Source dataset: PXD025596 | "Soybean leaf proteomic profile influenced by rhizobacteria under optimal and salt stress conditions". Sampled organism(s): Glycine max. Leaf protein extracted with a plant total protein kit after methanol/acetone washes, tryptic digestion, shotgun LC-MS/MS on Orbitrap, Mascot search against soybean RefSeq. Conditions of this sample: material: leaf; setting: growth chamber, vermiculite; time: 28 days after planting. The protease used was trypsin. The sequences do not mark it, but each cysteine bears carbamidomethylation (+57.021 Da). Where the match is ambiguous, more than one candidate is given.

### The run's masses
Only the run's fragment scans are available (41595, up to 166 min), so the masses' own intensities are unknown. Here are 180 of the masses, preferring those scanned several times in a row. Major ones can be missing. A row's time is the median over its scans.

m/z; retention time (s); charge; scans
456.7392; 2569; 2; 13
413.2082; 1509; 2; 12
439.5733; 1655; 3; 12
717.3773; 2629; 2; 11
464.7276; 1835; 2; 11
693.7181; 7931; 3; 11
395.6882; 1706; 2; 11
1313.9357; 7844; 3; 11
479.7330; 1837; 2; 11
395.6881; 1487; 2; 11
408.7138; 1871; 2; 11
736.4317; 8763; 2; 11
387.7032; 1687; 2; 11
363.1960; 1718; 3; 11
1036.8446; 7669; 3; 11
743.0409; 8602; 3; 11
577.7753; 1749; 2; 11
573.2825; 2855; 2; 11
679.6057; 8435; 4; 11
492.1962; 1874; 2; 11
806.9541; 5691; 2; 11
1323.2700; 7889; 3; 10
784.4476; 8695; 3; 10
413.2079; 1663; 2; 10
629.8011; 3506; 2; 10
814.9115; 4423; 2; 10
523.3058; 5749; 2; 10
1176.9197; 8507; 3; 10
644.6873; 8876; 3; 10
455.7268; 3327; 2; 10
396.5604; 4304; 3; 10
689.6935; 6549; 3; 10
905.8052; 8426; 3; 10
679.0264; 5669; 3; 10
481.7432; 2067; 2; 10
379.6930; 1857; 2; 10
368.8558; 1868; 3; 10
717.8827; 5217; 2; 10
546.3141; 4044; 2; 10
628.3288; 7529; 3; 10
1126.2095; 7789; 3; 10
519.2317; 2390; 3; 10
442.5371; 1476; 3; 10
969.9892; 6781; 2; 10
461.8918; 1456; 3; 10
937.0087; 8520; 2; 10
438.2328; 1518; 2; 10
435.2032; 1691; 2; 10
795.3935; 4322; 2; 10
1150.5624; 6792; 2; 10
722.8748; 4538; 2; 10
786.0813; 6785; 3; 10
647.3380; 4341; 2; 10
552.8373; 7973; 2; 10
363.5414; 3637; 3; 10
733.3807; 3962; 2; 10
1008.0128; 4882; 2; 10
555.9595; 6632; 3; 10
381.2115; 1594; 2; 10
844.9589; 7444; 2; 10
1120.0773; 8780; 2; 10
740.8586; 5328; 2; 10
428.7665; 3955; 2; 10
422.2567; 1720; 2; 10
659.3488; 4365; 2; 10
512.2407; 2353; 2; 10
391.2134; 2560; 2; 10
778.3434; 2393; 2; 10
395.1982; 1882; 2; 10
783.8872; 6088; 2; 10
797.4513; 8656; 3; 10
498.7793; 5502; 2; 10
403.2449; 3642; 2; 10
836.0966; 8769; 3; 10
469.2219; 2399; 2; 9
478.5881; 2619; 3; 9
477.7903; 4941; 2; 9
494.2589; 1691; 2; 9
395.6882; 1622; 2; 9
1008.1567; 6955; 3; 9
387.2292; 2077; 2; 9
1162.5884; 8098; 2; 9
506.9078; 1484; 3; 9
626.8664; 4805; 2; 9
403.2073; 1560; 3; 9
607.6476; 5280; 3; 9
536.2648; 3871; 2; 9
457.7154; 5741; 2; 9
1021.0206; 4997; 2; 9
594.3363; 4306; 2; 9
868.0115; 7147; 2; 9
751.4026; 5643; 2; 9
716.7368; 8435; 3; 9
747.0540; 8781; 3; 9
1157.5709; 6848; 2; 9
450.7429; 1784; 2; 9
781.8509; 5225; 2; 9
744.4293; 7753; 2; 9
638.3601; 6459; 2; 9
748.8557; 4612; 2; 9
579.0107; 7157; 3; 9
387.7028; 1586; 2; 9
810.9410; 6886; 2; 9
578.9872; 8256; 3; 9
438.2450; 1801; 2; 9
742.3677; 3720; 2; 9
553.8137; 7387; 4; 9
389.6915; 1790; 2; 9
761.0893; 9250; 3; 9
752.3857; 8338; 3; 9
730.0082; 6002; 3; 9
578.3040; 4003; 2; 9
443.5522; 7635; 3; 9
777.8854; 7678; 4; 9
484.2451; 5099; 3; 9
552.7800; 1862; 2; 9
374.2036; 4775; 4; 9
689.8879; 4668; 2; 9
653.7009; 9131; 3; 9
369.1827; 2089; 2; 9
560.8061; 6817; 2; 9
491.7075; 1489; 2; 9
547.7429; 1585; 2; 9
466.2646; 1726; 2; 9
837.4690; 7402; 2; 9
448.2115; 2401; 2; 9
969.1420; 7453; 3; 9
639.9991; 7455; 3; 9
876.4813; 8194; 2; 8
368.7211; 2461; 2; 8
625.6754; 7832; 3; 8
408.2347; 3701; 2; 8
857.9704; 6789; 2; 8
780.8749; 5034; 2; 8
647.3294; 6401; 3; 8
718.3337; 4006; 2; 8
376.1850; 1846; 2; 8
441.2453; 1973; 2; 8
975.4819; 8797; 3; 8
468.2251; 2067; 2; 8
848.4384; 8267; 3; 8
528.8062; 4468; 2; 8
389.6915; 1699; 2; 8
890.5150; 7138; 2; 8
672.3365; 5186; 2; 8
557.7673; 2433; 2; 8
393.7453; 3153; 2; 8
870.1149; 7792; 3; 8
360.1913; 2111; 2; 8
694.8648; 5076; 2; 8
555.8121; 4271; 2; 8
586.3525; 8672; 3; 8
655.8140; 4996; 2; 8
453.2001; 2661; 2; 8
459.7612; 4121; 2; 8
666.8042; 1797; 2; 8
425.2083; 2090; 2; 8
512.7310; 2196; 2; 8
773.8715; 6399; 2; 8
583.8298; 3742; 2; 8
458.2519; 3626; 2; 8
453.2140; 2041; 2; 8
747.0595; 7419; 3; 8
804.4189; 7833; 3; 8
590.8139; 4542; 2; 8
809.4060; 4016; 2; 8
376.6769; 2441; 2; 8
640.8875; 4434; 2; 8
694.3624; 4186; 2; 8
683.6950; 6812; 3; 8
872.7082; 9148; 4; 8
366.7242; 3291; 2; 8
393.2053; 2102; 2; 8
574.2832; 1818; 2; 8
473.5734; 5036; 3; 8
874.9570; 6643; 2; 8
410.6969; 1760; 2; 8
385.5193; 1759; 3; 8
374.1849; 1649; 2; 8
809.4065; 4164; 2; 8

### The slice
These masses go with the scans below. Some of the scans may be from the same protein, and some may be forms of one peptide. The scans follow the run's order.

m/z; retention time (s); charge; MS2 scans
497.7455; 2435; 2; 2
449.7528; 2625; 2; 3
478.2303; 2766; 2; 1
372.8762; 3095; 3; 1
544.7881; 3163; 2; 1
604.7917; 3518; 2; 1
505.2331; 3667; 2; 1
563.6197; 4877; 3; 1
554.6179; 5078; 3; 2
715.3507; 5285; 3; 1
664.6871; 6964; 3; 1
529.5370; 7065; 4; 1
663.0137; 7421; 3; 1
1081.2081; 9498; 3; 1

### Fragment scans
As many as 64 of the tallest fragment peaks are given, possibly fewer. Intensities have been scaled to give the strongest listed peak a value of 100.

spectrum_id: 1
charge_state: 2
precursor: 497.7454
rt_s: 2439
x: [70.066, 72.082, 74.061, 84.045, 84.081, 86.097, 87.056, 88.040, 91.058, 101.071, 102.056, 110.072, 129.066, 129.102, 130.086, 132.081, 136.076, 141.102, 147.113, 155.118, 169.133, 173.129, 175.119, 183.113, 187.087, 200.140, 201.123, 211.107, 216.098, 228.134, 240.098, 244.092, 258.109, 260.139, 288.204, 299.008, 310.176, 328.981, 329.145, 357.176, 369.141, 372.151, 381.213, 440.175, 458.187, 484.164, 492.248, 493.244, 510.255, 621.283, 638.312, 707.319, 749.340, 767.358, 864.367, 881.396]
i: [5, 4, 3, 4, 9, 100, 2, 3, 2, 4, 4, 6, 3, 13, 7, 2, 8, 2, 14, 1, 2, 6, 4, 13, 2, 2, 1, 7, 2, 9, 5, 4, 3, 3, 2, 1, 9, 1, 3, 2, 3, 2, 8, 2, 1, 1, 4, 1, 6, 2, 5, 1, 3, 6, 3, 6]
Candidates, best first:
#1 LNEQEAYK: very high
Source protein: Acyl-coenzyme A oxidase (ACX1;1, I1LGS5)
Peaks accounted for: imm(E-H2O) (84.045) | imm(K-NH3) (84.081) | imm(L/I) (86.097) | imm(N) (87.056) | imm(Q) (101.071) | imm(E) (102.056) | y1-H2O (129.102) | y1-NH3 (130.086) | imm(Y) (136.076) | y1 (147.113) | a2 (200.140) | b2-NH3 (211.107) | int. NE-CO (216.098) | b2 (228.134) | int. EQ-H2O (240.098) | int. NE (244.092) | int. EQ (258.109) | y2 (310.176) | int. QEA (329.145) | b3 (357.176) | int. NEQ (372.151) | y3 (381.213) | int. EQEA (458.187) | y4-H2O (492.248) | y4 (510.255) | y5-NH3 (621.283) | y5 (638.312) | y6-H2O (749.340) | y6 (767.358) | y7-NH3 (864.367) | y7 (881.396)

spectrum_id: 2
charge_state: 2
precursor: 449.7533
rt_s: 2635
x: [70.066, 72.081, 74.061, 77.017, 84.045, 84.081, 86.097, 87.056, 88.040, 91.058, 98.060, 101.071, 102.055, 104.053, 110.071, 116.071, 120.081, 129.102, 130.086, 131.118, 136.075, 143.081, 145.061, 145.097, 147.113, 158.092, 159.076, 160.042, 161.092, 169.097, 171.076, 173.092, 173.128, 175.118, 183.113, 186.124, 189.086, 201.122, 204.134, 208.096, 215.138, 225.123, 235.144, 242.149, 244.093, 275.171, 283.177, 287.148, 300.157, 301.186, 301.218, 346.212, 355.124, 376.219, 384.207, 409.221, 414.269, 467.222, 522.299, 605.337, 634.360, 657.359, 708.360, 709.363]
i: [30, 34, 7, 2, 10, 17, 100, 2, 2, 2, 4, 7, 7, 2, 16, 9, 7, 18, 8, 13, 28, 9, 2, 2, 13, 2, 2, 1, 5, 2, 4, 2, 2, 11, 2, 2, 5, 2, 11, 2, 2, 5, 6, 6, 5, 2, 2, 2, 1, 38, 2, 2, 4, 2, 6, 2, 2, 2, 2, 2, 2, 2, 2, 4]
Candidates, best first:
#1 LQQDIPGK: very high
Source protein: Acyl-coenzyme A oxidase (ACX1;1, I1LGS5)
Peaks accounted for: imm(P) (70.066) | imm(Q-NH3) (84.045) | imm(K-NH3) (84.081) | imm(L/I) (86.097) | imm(D) (88.040) | imm(Q) (101.071) | y1-H2O (129.102) | y1-NH3 (130.086) | y1 (147.113) | y2-H2O (186.124) | y2 (204.134) | b2-NH3 (225.123) | b2 (242.149) | int. QD (244.093) | y3-H2O (283.177) | y3 (301.186) | y7-H2O++ (384.207) | y4 (414.269) | b4-H2O (467.222) | y6 (657.359)

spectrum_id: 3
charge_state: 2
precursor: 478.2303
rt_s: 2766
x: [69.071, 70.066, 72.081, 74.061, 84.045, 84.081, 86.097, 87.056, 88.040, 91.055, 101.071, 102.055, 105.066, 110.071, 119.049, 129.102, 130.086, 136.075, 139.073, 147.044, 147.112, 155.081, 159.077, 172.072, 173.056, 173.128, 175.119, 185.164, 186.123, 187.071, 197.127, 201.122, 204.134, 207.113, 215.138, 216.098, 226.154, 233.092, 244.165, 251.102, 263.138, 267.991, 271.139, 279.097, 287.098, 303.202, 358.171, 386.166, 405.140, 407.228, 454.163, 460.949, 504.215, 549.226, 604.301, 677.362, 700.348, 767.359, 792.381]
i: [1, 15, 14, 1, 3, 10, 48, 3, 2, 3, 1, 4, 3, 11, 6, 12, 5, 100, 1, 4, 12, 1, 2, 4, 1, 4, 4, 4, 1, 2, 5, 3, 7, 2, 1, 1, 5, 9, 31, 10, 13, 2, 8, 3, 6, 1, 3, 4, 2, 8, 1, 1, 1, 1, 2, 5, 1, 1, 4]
Candidates, best first:
#1 YDGNVYPK: very high
Source protein: Acyl-coenzyme A oxidase (ACX1;1, I1LGS5)
Peaks accounted for: imm(P) (70.066) | imm(V) (72.081) | imm(K-NH3) (84.081) | imm(N) (87.056) | imm(D) (88.040) | y1-H2O (129.102) | y1-NH3 (130.086) | imm(Y) (136.075) | y1 (147.112) | int. GN (172.072) | int. DG (173.056) | y2-H2O (226.154) | y2 (244.165) | a2 (251.102) | int. VY (263.138) | int. GNV (271.139) | b2 (279.097) | int. DGN (287.098) | int. DGNV (386.166) | y3 (407.228) | b5 (549.226) | y6 (677.362) | y7 (792.381)

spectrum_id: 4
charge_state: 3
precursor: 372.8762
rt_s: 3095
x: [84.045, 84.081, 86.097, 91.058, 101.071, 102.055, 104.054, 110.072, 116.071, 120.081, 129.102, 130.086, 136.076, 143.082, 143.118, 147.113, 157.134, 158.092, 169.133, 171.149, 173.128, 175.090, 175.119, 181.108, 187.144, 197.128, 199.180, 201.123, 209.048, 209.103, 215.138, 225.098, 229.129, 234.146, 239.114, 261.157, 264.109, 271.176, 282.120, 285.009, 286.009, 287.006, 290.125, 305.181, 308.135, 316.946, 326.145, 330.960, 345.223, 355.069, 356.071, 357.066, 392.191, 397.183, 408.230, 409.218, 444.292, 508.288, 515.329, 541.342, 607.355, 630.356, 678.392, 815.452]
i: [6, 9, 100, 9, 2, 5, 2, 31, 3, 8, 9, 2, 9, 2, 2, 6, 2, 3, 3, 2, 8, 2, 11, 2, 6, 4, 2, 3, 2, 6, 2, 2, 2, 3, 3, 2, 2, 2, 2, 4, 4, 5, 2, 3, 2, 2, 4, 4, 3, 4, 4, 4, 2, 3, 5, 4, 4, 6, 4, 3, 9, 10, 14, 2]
Candidates, best first:
#1 ISTHAVVYAR: very high
Source protein: a variant or close relative of Acyl-coenzyme A oxidase (ACX1;1, I1LGS5)
Peaks accounted for: imm(L/I) (86.097) | imm(H) (110.072) | imm(Y) (136.076) | y1-NH3 (158.092) | a2 (173.128) | y1 (175.119) | int. HA-CO (181.108) | b2 (201.123) | int. HA (209.103) | y2-NH3 (229.129) | int. TH (239.114) | int. STH-H2O (308.135) | int. STH (326.145) | y3-NH3 (392.191) | int. STHA (397.183) | y7++ (408.230) | y3 (409.218) | y4 (508.288) | y5 (607.355) | y6 (678.392) | y7 (815.452)

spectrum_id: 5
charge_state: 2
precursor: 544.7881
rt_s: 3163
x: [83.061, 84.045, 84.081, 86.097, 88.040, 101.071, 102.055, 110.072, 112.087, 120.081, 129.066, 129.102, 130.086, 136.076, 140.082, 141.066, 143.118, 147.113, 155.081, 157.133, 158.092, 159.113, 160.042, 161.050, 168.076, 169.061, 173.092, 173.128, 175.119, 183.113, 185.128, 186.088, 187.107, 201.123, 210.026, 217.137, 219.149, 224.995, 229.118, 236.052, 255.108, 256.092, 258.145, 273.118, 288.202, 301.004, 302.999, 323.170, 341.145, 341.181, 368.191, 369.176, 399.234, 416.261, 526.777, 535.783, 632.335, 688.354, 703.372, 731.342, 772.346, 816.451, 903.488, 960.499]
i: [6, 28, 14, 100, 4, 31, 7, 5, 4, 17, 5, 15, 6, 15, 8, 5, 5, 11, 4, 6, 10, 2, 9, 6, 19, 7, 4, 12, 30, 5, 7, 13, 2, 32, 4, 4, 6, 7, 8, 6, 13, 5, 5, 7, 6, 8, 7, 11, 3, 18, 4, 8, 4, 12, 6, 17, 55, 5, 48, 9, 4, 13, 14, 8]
Candidates, best first:
#1 QGSLASEQLR: very high
Source protein: Acyl-coenzyme A oxidase (ACX1;1, I1LGS5)
Peaks accounted for: imm(E-H2O) (84.045) | imm(L/I) (86.097) | a1 (101.071) | imm(E) (102.055) | imm(R-NH3) (112.087) | int. LA-CO (157.133) | a2 (158.092) | b2-H2O (168.076) | b2-NH3 (169.061) | int. SL-CO (173.128) | y1 (175.119) | int. SL-H2O (183.113) | int. LA (185.128) | b2 (186.088) | int. SL (201.123) | b3-H2O (255.108) | b3-NH3 (256.092) | int. GSL (258.145) | b3 (273.118) | y2 (288.202) | b4-H2O (368.191) | b4-NH3 (369.176) | y3-NH3 (399.234) | y3 (416.261) | precursor-H2O++ (535.783) | y5 (632.335) | y6 (703.372) | y7 (816.451) | y8 (903.488)

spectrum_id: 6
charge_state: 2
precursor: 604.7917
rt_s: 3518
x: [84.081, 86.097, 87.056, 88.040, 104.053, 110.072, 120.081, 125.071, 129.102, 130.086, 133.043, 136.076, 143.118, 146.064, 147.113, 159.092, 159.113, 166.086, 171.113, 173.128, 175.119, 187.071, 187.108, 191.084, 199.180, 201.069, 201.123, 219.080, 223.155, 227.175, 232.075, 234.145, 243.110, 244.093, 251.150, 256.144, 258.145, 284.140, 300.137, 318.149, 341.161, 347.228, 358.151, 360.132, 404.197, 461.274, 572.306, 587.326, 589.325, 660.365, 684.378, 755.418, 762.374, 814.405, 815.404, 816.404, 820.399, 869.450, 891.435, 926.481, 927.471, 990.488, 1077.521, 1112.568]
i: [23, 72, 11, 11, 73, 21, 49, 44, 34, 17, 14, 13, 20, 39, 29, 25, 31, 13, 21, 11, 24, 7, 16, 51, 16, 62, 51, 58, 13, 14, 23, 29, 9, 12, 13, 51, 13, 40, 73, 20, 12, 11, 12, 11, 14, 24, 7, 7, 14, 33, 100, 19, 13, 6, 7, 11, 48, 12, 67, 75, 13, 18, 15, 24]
Candidates, best first:
#1 MSVACAQNLSK: very high
Source protein: Acyl-coenzyme A oxidase (ACX1;1, I1LGS5)
Peaks accounted for: imm(K-NH3) (84.081) | imm(L/I) (86.097) | imm(N) (87.056) | imm(M) (104.053) | y1-H2O (129.102) | y1-NH3 (130.086) | imm(C(cam)) (133.043) | int. VA-CO (143.118) | y1 (147.113) | int. SV-CO (159.113) | int. VA (171.113) | int. LS-CO (173.128) | int. SV (187.108) | a2 (191.084) | b2-H2O (201.069) | int. LS (201.123) | b2 (219.080) | int. AC (232.075) | y2 (234.145) | int. QN (243.110) | int. SVA (258.145) | b3-H2O (300.137) | b3 (318.149) | y3 (347.228) | int. CAQ (360.132) | y4 (461.274) | y5-NH3 (572.306) | y5 (589.325) | y6 (660.365) | y7 (820.399) | y8 (891.435) | y9 (990.488) | y10 (1077.521)

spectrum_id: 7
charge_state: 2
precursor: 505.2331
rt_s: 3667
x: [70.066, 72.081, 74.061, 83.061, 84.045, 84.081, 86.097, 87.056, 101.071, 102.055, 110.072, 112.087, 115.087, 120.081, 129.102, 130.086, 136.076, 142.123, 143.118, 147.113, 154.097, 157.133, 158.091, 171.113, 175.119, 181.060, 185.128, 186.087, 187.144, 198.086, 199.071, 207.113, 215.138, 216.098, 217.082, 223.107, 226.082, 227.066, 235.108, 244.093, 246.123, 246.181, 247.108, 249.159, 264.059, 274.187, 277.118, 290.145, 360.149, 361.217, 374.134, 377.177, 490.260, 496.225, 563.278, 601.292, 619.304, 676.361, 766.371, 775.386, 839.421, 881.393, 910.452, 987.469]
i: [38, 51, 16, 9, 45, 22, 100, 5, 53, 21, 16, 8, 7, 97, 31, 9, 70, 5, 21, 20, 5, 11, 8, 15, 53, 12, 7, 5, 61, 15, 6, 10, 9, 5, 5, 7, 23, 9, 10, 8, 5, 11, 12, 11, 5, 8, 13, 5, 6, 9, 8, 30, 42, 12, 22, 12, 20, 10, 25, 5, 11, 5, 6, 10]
Candidates, best first:
#1 QDFELSDR: very high
Source protein: Acyl-coenzyme A oxidase (ACX1;1, I1LGS5)
Peaks accounted for: imm(E-H2O) (84.045) | imm(L/I) (86.097) | a1 (101.071) | imm(E) (102.055) | imm(R-NH3) (112.087) | imm(F) (120.081) | y1-NH3 (158.091) | y1 (175.119) | a2 (216.098) | b2-H2O (226.082) | b2-NH3 (227.066) | b2 (244.093) | int. FE (277.118) | y2 (290.145) | y3-NH3 (360.149) | b3-NH3 (374.134) | y3 (377.177) | y4 (490.260) | precursor-H2O++ (496.225) | y5-H2O (601.292) | y5 (619.304) | y6 (766.371) | y7 (881.393)

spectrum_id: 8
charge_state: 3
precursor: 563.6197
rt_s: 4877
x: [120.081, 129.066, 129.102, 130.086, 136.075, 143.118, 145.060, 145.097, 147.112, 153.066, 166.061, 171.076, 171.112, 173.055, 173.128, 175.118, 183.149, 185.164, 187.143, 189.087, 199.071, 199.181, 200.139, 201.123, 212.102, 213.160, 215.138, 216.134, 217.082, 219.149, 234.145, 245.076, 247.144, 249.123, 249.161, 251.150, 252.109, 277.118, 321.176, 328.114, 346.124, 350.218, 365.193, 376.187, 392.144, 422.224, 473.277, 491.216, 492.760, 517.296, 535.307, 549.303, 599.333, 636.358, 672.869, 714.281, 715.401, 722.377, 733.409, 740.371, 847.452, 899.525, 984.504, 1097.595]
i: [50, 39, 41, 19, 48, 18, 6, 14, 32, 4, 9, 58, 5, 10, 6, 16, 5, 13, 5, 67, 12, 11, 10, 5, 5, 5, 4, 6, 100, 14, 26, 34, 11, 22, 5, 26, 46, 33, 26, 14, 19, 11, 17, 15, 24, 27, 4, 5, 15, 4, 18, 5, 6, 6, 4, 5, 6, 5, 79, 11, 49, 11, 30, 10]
Candidates, best first:
#1 TDEFVIHNPTLTSSK: very high
Source protein: a variant or close relative of Acyl-coenzyme A oxidase (ACX1;1, I1LGS5)
Peaks accounted for: imm(F) (120.081) | y1-H2O (129.102) | y1-NH3 (130.086) | y1 (147.112) | int. VI-CO (185.164) | int. TL-CO (187.143) | a2 (189.087) | b2-H2O (199.071) | int. NP (212.102) | int. VI (213.160) | int. TL (215.138) | y2-H2O (216.134) | b2 (217.082) | int. FV-CO (219.149) | y2 (234.145) | int. DE (245.076) | int. FV (247.144) | int. EF-CO (249.123) | int. IH (251.150) | int. HN (252.109) | int. EF (277.118) | y3 (321.176) | b3-H2O (328.114) | b3 (346.124) | int. VIH (350.218) | int. IHN (365.193) | int. EFV (376.187) | int. DEF (392.144) | y4 (422.224) | int. DEFV (491.216) | y9++ (492.760) | y5-H2O (517.296) | y5 (535.307) | y10++ (549.303) | y6 (636.358) | y7-H2O (715.401) | y7 (733.409) | y8 (847.452) | y9 (984.504) | y10 (1097.595)

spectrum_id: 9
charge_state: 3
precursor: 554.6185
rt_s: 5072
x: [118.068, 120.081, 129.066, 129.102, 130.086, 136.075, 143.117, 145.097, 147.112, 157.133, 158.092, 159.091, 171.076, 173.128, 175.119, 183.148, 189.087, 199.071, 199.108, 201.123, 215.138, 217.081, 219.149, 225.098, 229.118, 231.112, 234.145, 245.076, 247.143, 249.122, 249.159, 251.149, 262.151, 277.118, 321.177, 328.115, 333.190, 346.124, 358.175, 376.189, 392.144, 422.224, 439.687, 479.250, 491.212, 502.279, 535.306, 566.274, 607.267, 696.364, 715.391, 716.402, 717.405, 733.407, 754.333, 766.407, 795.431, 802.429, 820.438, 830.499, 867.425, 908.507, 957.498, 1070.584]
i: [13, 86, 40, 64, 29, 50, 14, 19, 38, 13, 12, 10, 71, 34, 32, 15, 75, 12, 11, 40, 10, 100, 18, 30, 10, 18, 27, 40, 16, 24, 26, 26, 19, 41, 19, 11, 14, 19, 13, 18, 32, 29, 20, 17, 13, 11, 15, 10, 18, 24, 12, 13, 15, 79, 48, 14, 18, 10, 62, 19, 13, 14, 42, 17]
Candidates, best first:
#1 TDEFVIHSPTLTSSK: very high
Source protein: Acyl-coenzyme A oxidase (ACX1;1, I1LGS5)
Peaks accounted for: imm(F) (120.081) | y1-H2O (129.102) | y1-NH3 (130.086) | y1 (147.112) | a2 (189.087) | b2-H2O (199.071) | int. PT (199.108) | int. TL (215.138) | b2 (217.081) | int. FV-CO (219.149) | int. HS (225.098) | y2 (234.145) | int. DE (245.076) | int. FV (247.143) | int. EF-CO (249.122) | int. IH (251.149) | int. EF (277.118) | y3 (321.177) | b3-H2O (328.115) | b3 (346.124) | int. EFV-H2O (358.175) | int. EFV (376.189) | int. DEF (392.144) | y4 (422.224) | y9++ (479.250) | int. DEFV (491.212) | y5 (535.306) | y7-H2O (715.391) | y7 (733.407) | y8-H2O (802.429) | y8 (820.438) | y9 (957.498) | y10 (1070.584)

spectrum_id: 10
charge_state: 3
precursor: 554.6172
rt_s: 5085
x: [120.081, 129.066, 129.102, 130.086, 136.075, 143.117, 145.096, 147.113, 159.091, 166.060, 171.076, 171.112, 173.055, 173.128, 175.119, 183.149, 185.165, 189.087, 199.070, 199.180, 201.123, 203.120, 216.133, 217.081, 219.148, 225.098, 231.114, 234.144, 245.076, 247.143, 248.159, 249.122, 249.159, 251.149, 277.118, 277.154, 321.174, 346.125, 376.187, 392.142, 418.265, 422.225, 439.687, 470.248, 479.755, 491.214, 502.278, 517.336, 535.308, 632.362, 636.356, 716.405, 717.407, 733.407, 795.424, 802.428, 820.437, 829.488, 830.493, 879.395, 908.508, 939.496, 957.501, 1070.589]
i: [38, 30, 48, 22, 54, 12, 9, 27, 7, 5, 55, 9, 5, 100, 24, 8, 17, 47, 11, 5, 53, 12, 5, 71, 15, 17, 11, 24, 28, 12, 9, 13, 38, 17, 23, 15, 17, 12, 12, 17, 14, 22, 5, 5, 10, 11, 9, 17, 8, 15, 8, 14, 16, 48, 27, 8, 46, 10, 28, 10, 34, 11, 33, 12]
Same precursor as scan 9 and at about the same time. Recurring here: that scan's y2, y3, y4, y5, y7, y8, y9 and y10.
Candidates, best first:
#1 TDEFVIHSPTLTSSK: very high
Source protein: Acyl-coenzyme A oxidase (ACX1;1, I1LGS5)
Peaks accounted for: imm(F) (120.081) | y1-H2O (129.102) | y1-NH3 (130.086) | y1 (147.113) | a2 (189.087) | b2-H2O (199.070) | y2-H2O (216.133) | b2 (217.081) | y2 (234.144) | y3 (321.174) | b3 (346.125) | int. EFV (376.187) | int. DEF (392.142) | y4 (422.225) | y9-H2O++ (470.248) | int. DEFV (491.214) | y5 (535.308) | y6 (636.356) | y7 (733.407) | y8-H2O (802.428) | y8 (820.437) | y9-H2O (939.496) | y9 (957.501) | y10 (1070.589)

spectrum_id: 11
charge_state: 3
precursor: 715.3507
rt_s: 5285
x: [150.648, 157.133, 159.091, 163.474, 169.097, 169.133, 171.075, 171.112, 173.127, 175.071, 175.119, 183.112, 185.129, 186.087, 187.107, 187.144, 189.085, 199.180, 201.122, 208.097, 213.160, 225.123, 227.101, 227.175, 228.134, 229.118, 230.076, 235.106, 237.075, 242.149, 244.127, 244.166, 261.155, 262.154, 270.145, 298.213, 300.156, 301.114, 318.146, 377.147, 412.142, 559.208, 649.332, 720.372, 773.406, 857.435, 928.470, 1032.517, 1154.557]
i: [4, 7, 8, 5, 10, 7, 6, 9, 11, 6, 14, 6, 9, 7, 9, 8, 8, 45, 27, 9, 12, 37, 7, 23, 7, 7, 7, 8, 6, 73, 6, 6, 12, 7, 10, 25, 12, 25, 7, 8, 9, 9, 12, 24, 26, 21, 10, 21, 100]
Candidates, best first:
#1 LQANDFSTLPEAHACTAGLK: high
Source protein: Acyl-coenzyme A oxidase (ACX1;1, I1LGS5)
Peaks accounted for: b2-NH3 (225.123) | b2 (242.149) | int. AND (301.114) | int. NDF (377.147) | y6 (649.332) | y7 (720.372) | y8 (857.435) | y9 (928.470) | y11 (1154.557)

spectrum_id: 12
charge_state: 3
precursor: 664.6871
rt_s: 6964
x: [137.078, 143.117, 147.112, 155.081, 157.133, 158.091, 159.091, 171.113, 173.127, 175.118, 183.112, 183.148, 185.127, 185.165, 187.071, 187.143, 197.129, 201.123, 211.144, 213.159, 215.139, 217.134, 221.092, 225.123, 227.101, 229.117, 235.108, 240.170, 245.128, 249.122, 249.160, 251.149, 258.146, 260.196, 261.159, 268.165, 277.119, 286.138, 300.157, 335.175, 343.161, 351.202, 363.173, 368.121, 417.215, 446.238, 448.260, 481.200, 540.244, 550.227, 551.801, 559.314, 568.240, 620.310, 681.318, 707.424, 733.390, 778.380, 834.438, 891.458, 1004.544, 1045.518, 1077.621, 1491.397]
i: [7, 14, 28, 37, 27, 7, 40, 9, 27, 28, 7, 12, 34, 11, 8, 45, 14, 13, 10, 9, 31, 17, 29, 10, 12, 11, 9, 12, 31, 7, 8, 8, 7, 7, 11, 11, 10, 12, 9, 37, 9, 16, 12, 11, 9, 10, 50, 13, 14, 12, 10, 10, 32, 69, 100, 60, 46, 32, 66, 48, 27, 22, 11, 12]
Candidates, best first:
#1 SLDDHLPLPGITIGDIGMK: very high
Source protein: Acyl-coenzyme A oxidase (ACX1;1, I1LGS5)
Peaks accounted for: int. GI-CO (143.117) | y1 (147.112) | int. PG (155.081) | int. GI (171.113) | a2 (173.127) | b2-H2O (183.112) | int. LP-CO (183.148) | int. IT-CO (187.143) | int. IT-H2O (197.129) | b2 (201.123) | int. LP (211.144) | int. IT (215.139) | int. LD (229.117) | int. HL (251.149) | int. LPG (268.165) | int. IGD (286.138) | y3 (335.175) | int. GDIG (343.161) | int. DDH (368.121) | b8++ (446.238) | y4 (448.260) | int. LDDH (481.200) | a5 (540.244) | b5-H2O (550.227) | b5 (568.240) | y6 (620.310) | b6 (681.318) | y7 (733.390) | b7 (778.380) | y8 (834.438) | b8 (891.458) | y10 (1004.544) | b10 (1045.518)

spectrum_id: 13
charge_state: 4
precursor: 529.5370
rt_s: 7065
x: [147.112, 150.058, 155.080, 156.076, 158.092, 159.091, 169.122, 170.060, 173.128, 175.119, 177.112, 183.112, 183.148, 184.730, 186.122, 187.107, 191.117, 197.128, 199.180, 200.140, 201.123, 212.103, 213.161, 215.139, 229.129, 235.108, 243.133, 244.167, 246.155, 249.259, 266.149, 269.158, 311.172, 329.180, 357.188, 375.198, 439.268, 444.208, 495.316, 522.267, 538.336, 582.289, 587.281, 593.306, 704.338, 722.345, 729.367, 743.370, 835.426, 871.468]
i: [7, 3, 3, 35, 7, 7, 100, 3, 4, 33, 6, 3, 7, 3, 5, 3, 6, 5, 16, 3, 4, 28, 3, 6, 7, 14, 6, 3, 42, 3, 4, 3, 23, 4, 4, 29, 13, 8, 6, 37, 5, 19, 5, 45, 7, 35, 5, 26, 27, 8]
Candidates, best first:
#1 KAEDWLKPNVVLEAFEAR: very high
Source protein: Acyl-coenzyme A oxidase (ACX1;1, I1LGS5)
Peaks accounted for: y1-NH3 (158.092) | imm(W) (159.091) | y1 (175.119) | b2-NH3 (183.112) | b2 (200.140) | int. PN (212.103) | int. VL (213.161) | int. LE-CO (215.139) | y2-NH3 (229.129) | int. LE (243.133) | y2 (246.155) | b3-H2O (311.172) | b3 (329.180) | y3-H2O (357.188) | y3 (375.198) | int. KPNV (439.268) | b4 (444.208) | y4 (522.267) | y5 (593.306) | y6-H2O (704.338) | y6 (722.345) | b6 (743.370) | y7 (835.426) | b7 (871.468)

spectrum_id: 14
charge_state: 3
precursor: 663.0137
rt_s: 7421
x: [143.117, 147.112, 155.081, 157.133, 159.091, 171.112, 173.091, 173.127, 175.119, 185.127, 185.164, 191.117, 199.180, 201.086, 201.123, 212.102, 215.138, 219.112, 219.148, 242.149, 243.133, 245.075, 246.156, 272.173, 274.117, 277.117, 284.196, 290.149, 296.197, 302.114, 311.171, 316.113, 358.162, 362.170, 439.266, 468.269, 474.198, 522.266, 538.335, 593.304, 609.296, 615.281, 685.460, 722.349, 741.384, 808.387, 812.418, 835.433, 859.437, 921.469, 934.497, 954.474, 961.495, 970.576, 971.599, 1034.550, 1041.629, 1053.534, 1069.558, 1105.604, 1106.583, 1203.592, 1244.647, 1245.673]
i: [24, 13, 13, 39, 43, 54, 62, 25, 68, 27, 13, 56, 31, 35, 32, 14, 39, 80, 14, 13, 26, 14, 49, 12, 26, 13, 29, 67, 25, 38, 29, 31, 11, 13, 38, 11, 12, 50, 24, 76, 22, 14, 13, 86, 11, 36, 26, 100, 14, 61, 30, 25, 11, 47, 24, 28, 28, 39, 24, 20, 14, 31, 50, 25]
Relative to scan 13, the neutral mass is about 128.10 Da lighter. The peaks in common include scan 13's y1, y2, y4, y5, y6 and y7. Moved by the same mass: that scan's b3 to 201.086 (b2 here), b4 to 316.113 (b3 here), b6 to 615.281 (b5 here).
Candidates, best first:
#1 AEDWLKPNVVLEAFEAR: very high
Source protein: Acyl-coenzyme A oxidase (ACX1;1, I1LGS5)
Peaks accounted for: imm(W) (159.091) | a2 (173.091) | y1 (175.119) | b2 (201.086) | y2 (246.156) | int. PNV (311.171) | b3 (316.113) | int. KPNV (439.266) | y4 (522.266) | y5 (593.304) | b5 (615.281) | y6 (722.349) | y7 (835.433) | y8 (934.497) | b8 (954.474) | b9 (1053.534) | y11 (1244.647)

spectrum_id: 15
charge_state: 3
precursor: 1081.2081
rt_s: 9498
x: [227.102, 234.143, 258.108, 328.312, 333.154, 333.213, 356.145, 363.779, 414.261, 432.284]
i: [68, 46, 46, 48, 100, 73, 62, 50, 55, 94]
Candidates, best first:
#1 FANPEEGFQELAADLVDAAVAHCQLIVVSK: low
Source protein: Acyl-coenzyme A oxidase (ACX1;1, I1LGS5), if the peptide is right
Peaks accounted for: int. PE (227.102) | y2 (234.143) | int. QE (258.108) | b3 (333.154) | y3 (333.213) | int. PEE (356.145) | y4 (432.284)

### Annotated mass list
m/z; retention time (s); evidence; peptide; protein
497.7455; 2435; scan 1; LNEQEAYK; ACX1;1
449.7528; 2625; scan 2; LQQDIPGK; ACX1;1
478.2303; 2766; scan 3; YDGNVYPK; ACX1;1
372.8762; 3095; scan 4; ISTHAVVYAR; a variant or close relative of ACX1;1
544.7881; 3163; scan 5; QGSLASEQLR; ACX1;1
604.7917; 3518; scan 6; MSVACAQNLSK; ACX1;1
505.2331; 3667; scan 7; QDFELSDR; ACX1;1
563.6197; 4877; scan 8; TDEFVIHNPTLTSSK; a variant or close relative of ACX1;1
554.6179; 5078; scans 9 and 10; TDEFVIHSPTLTSSK; ACX1;1
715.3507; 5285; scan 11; LQANDFSTLPEAHACTAGLK; ACX1;1
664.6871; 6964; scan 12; SLDDHLPLPGITIGDIGMK; ACX1;1
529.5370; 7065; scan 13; KAEDWLKPNVVLEAFEAR; ACX1;1
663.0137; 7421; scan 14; AEDWLKPNVVLEAFEAR; ACX1;1
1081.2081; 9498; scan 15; FANPEEGFQELAADLVDAAVAHCQLIVVSK (uncertain); ACX1;1, if the peptide is right

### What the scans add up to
- Scans 1, 2, 3, 4, 5, 6, 7, 8, 9, 10, 11, 12, 13 and 14: 13 peptides of Acyl-coenzyme A oxidase (ACX1;1, I1LGS5) or of its close relatives. Scan 15 may belong here too.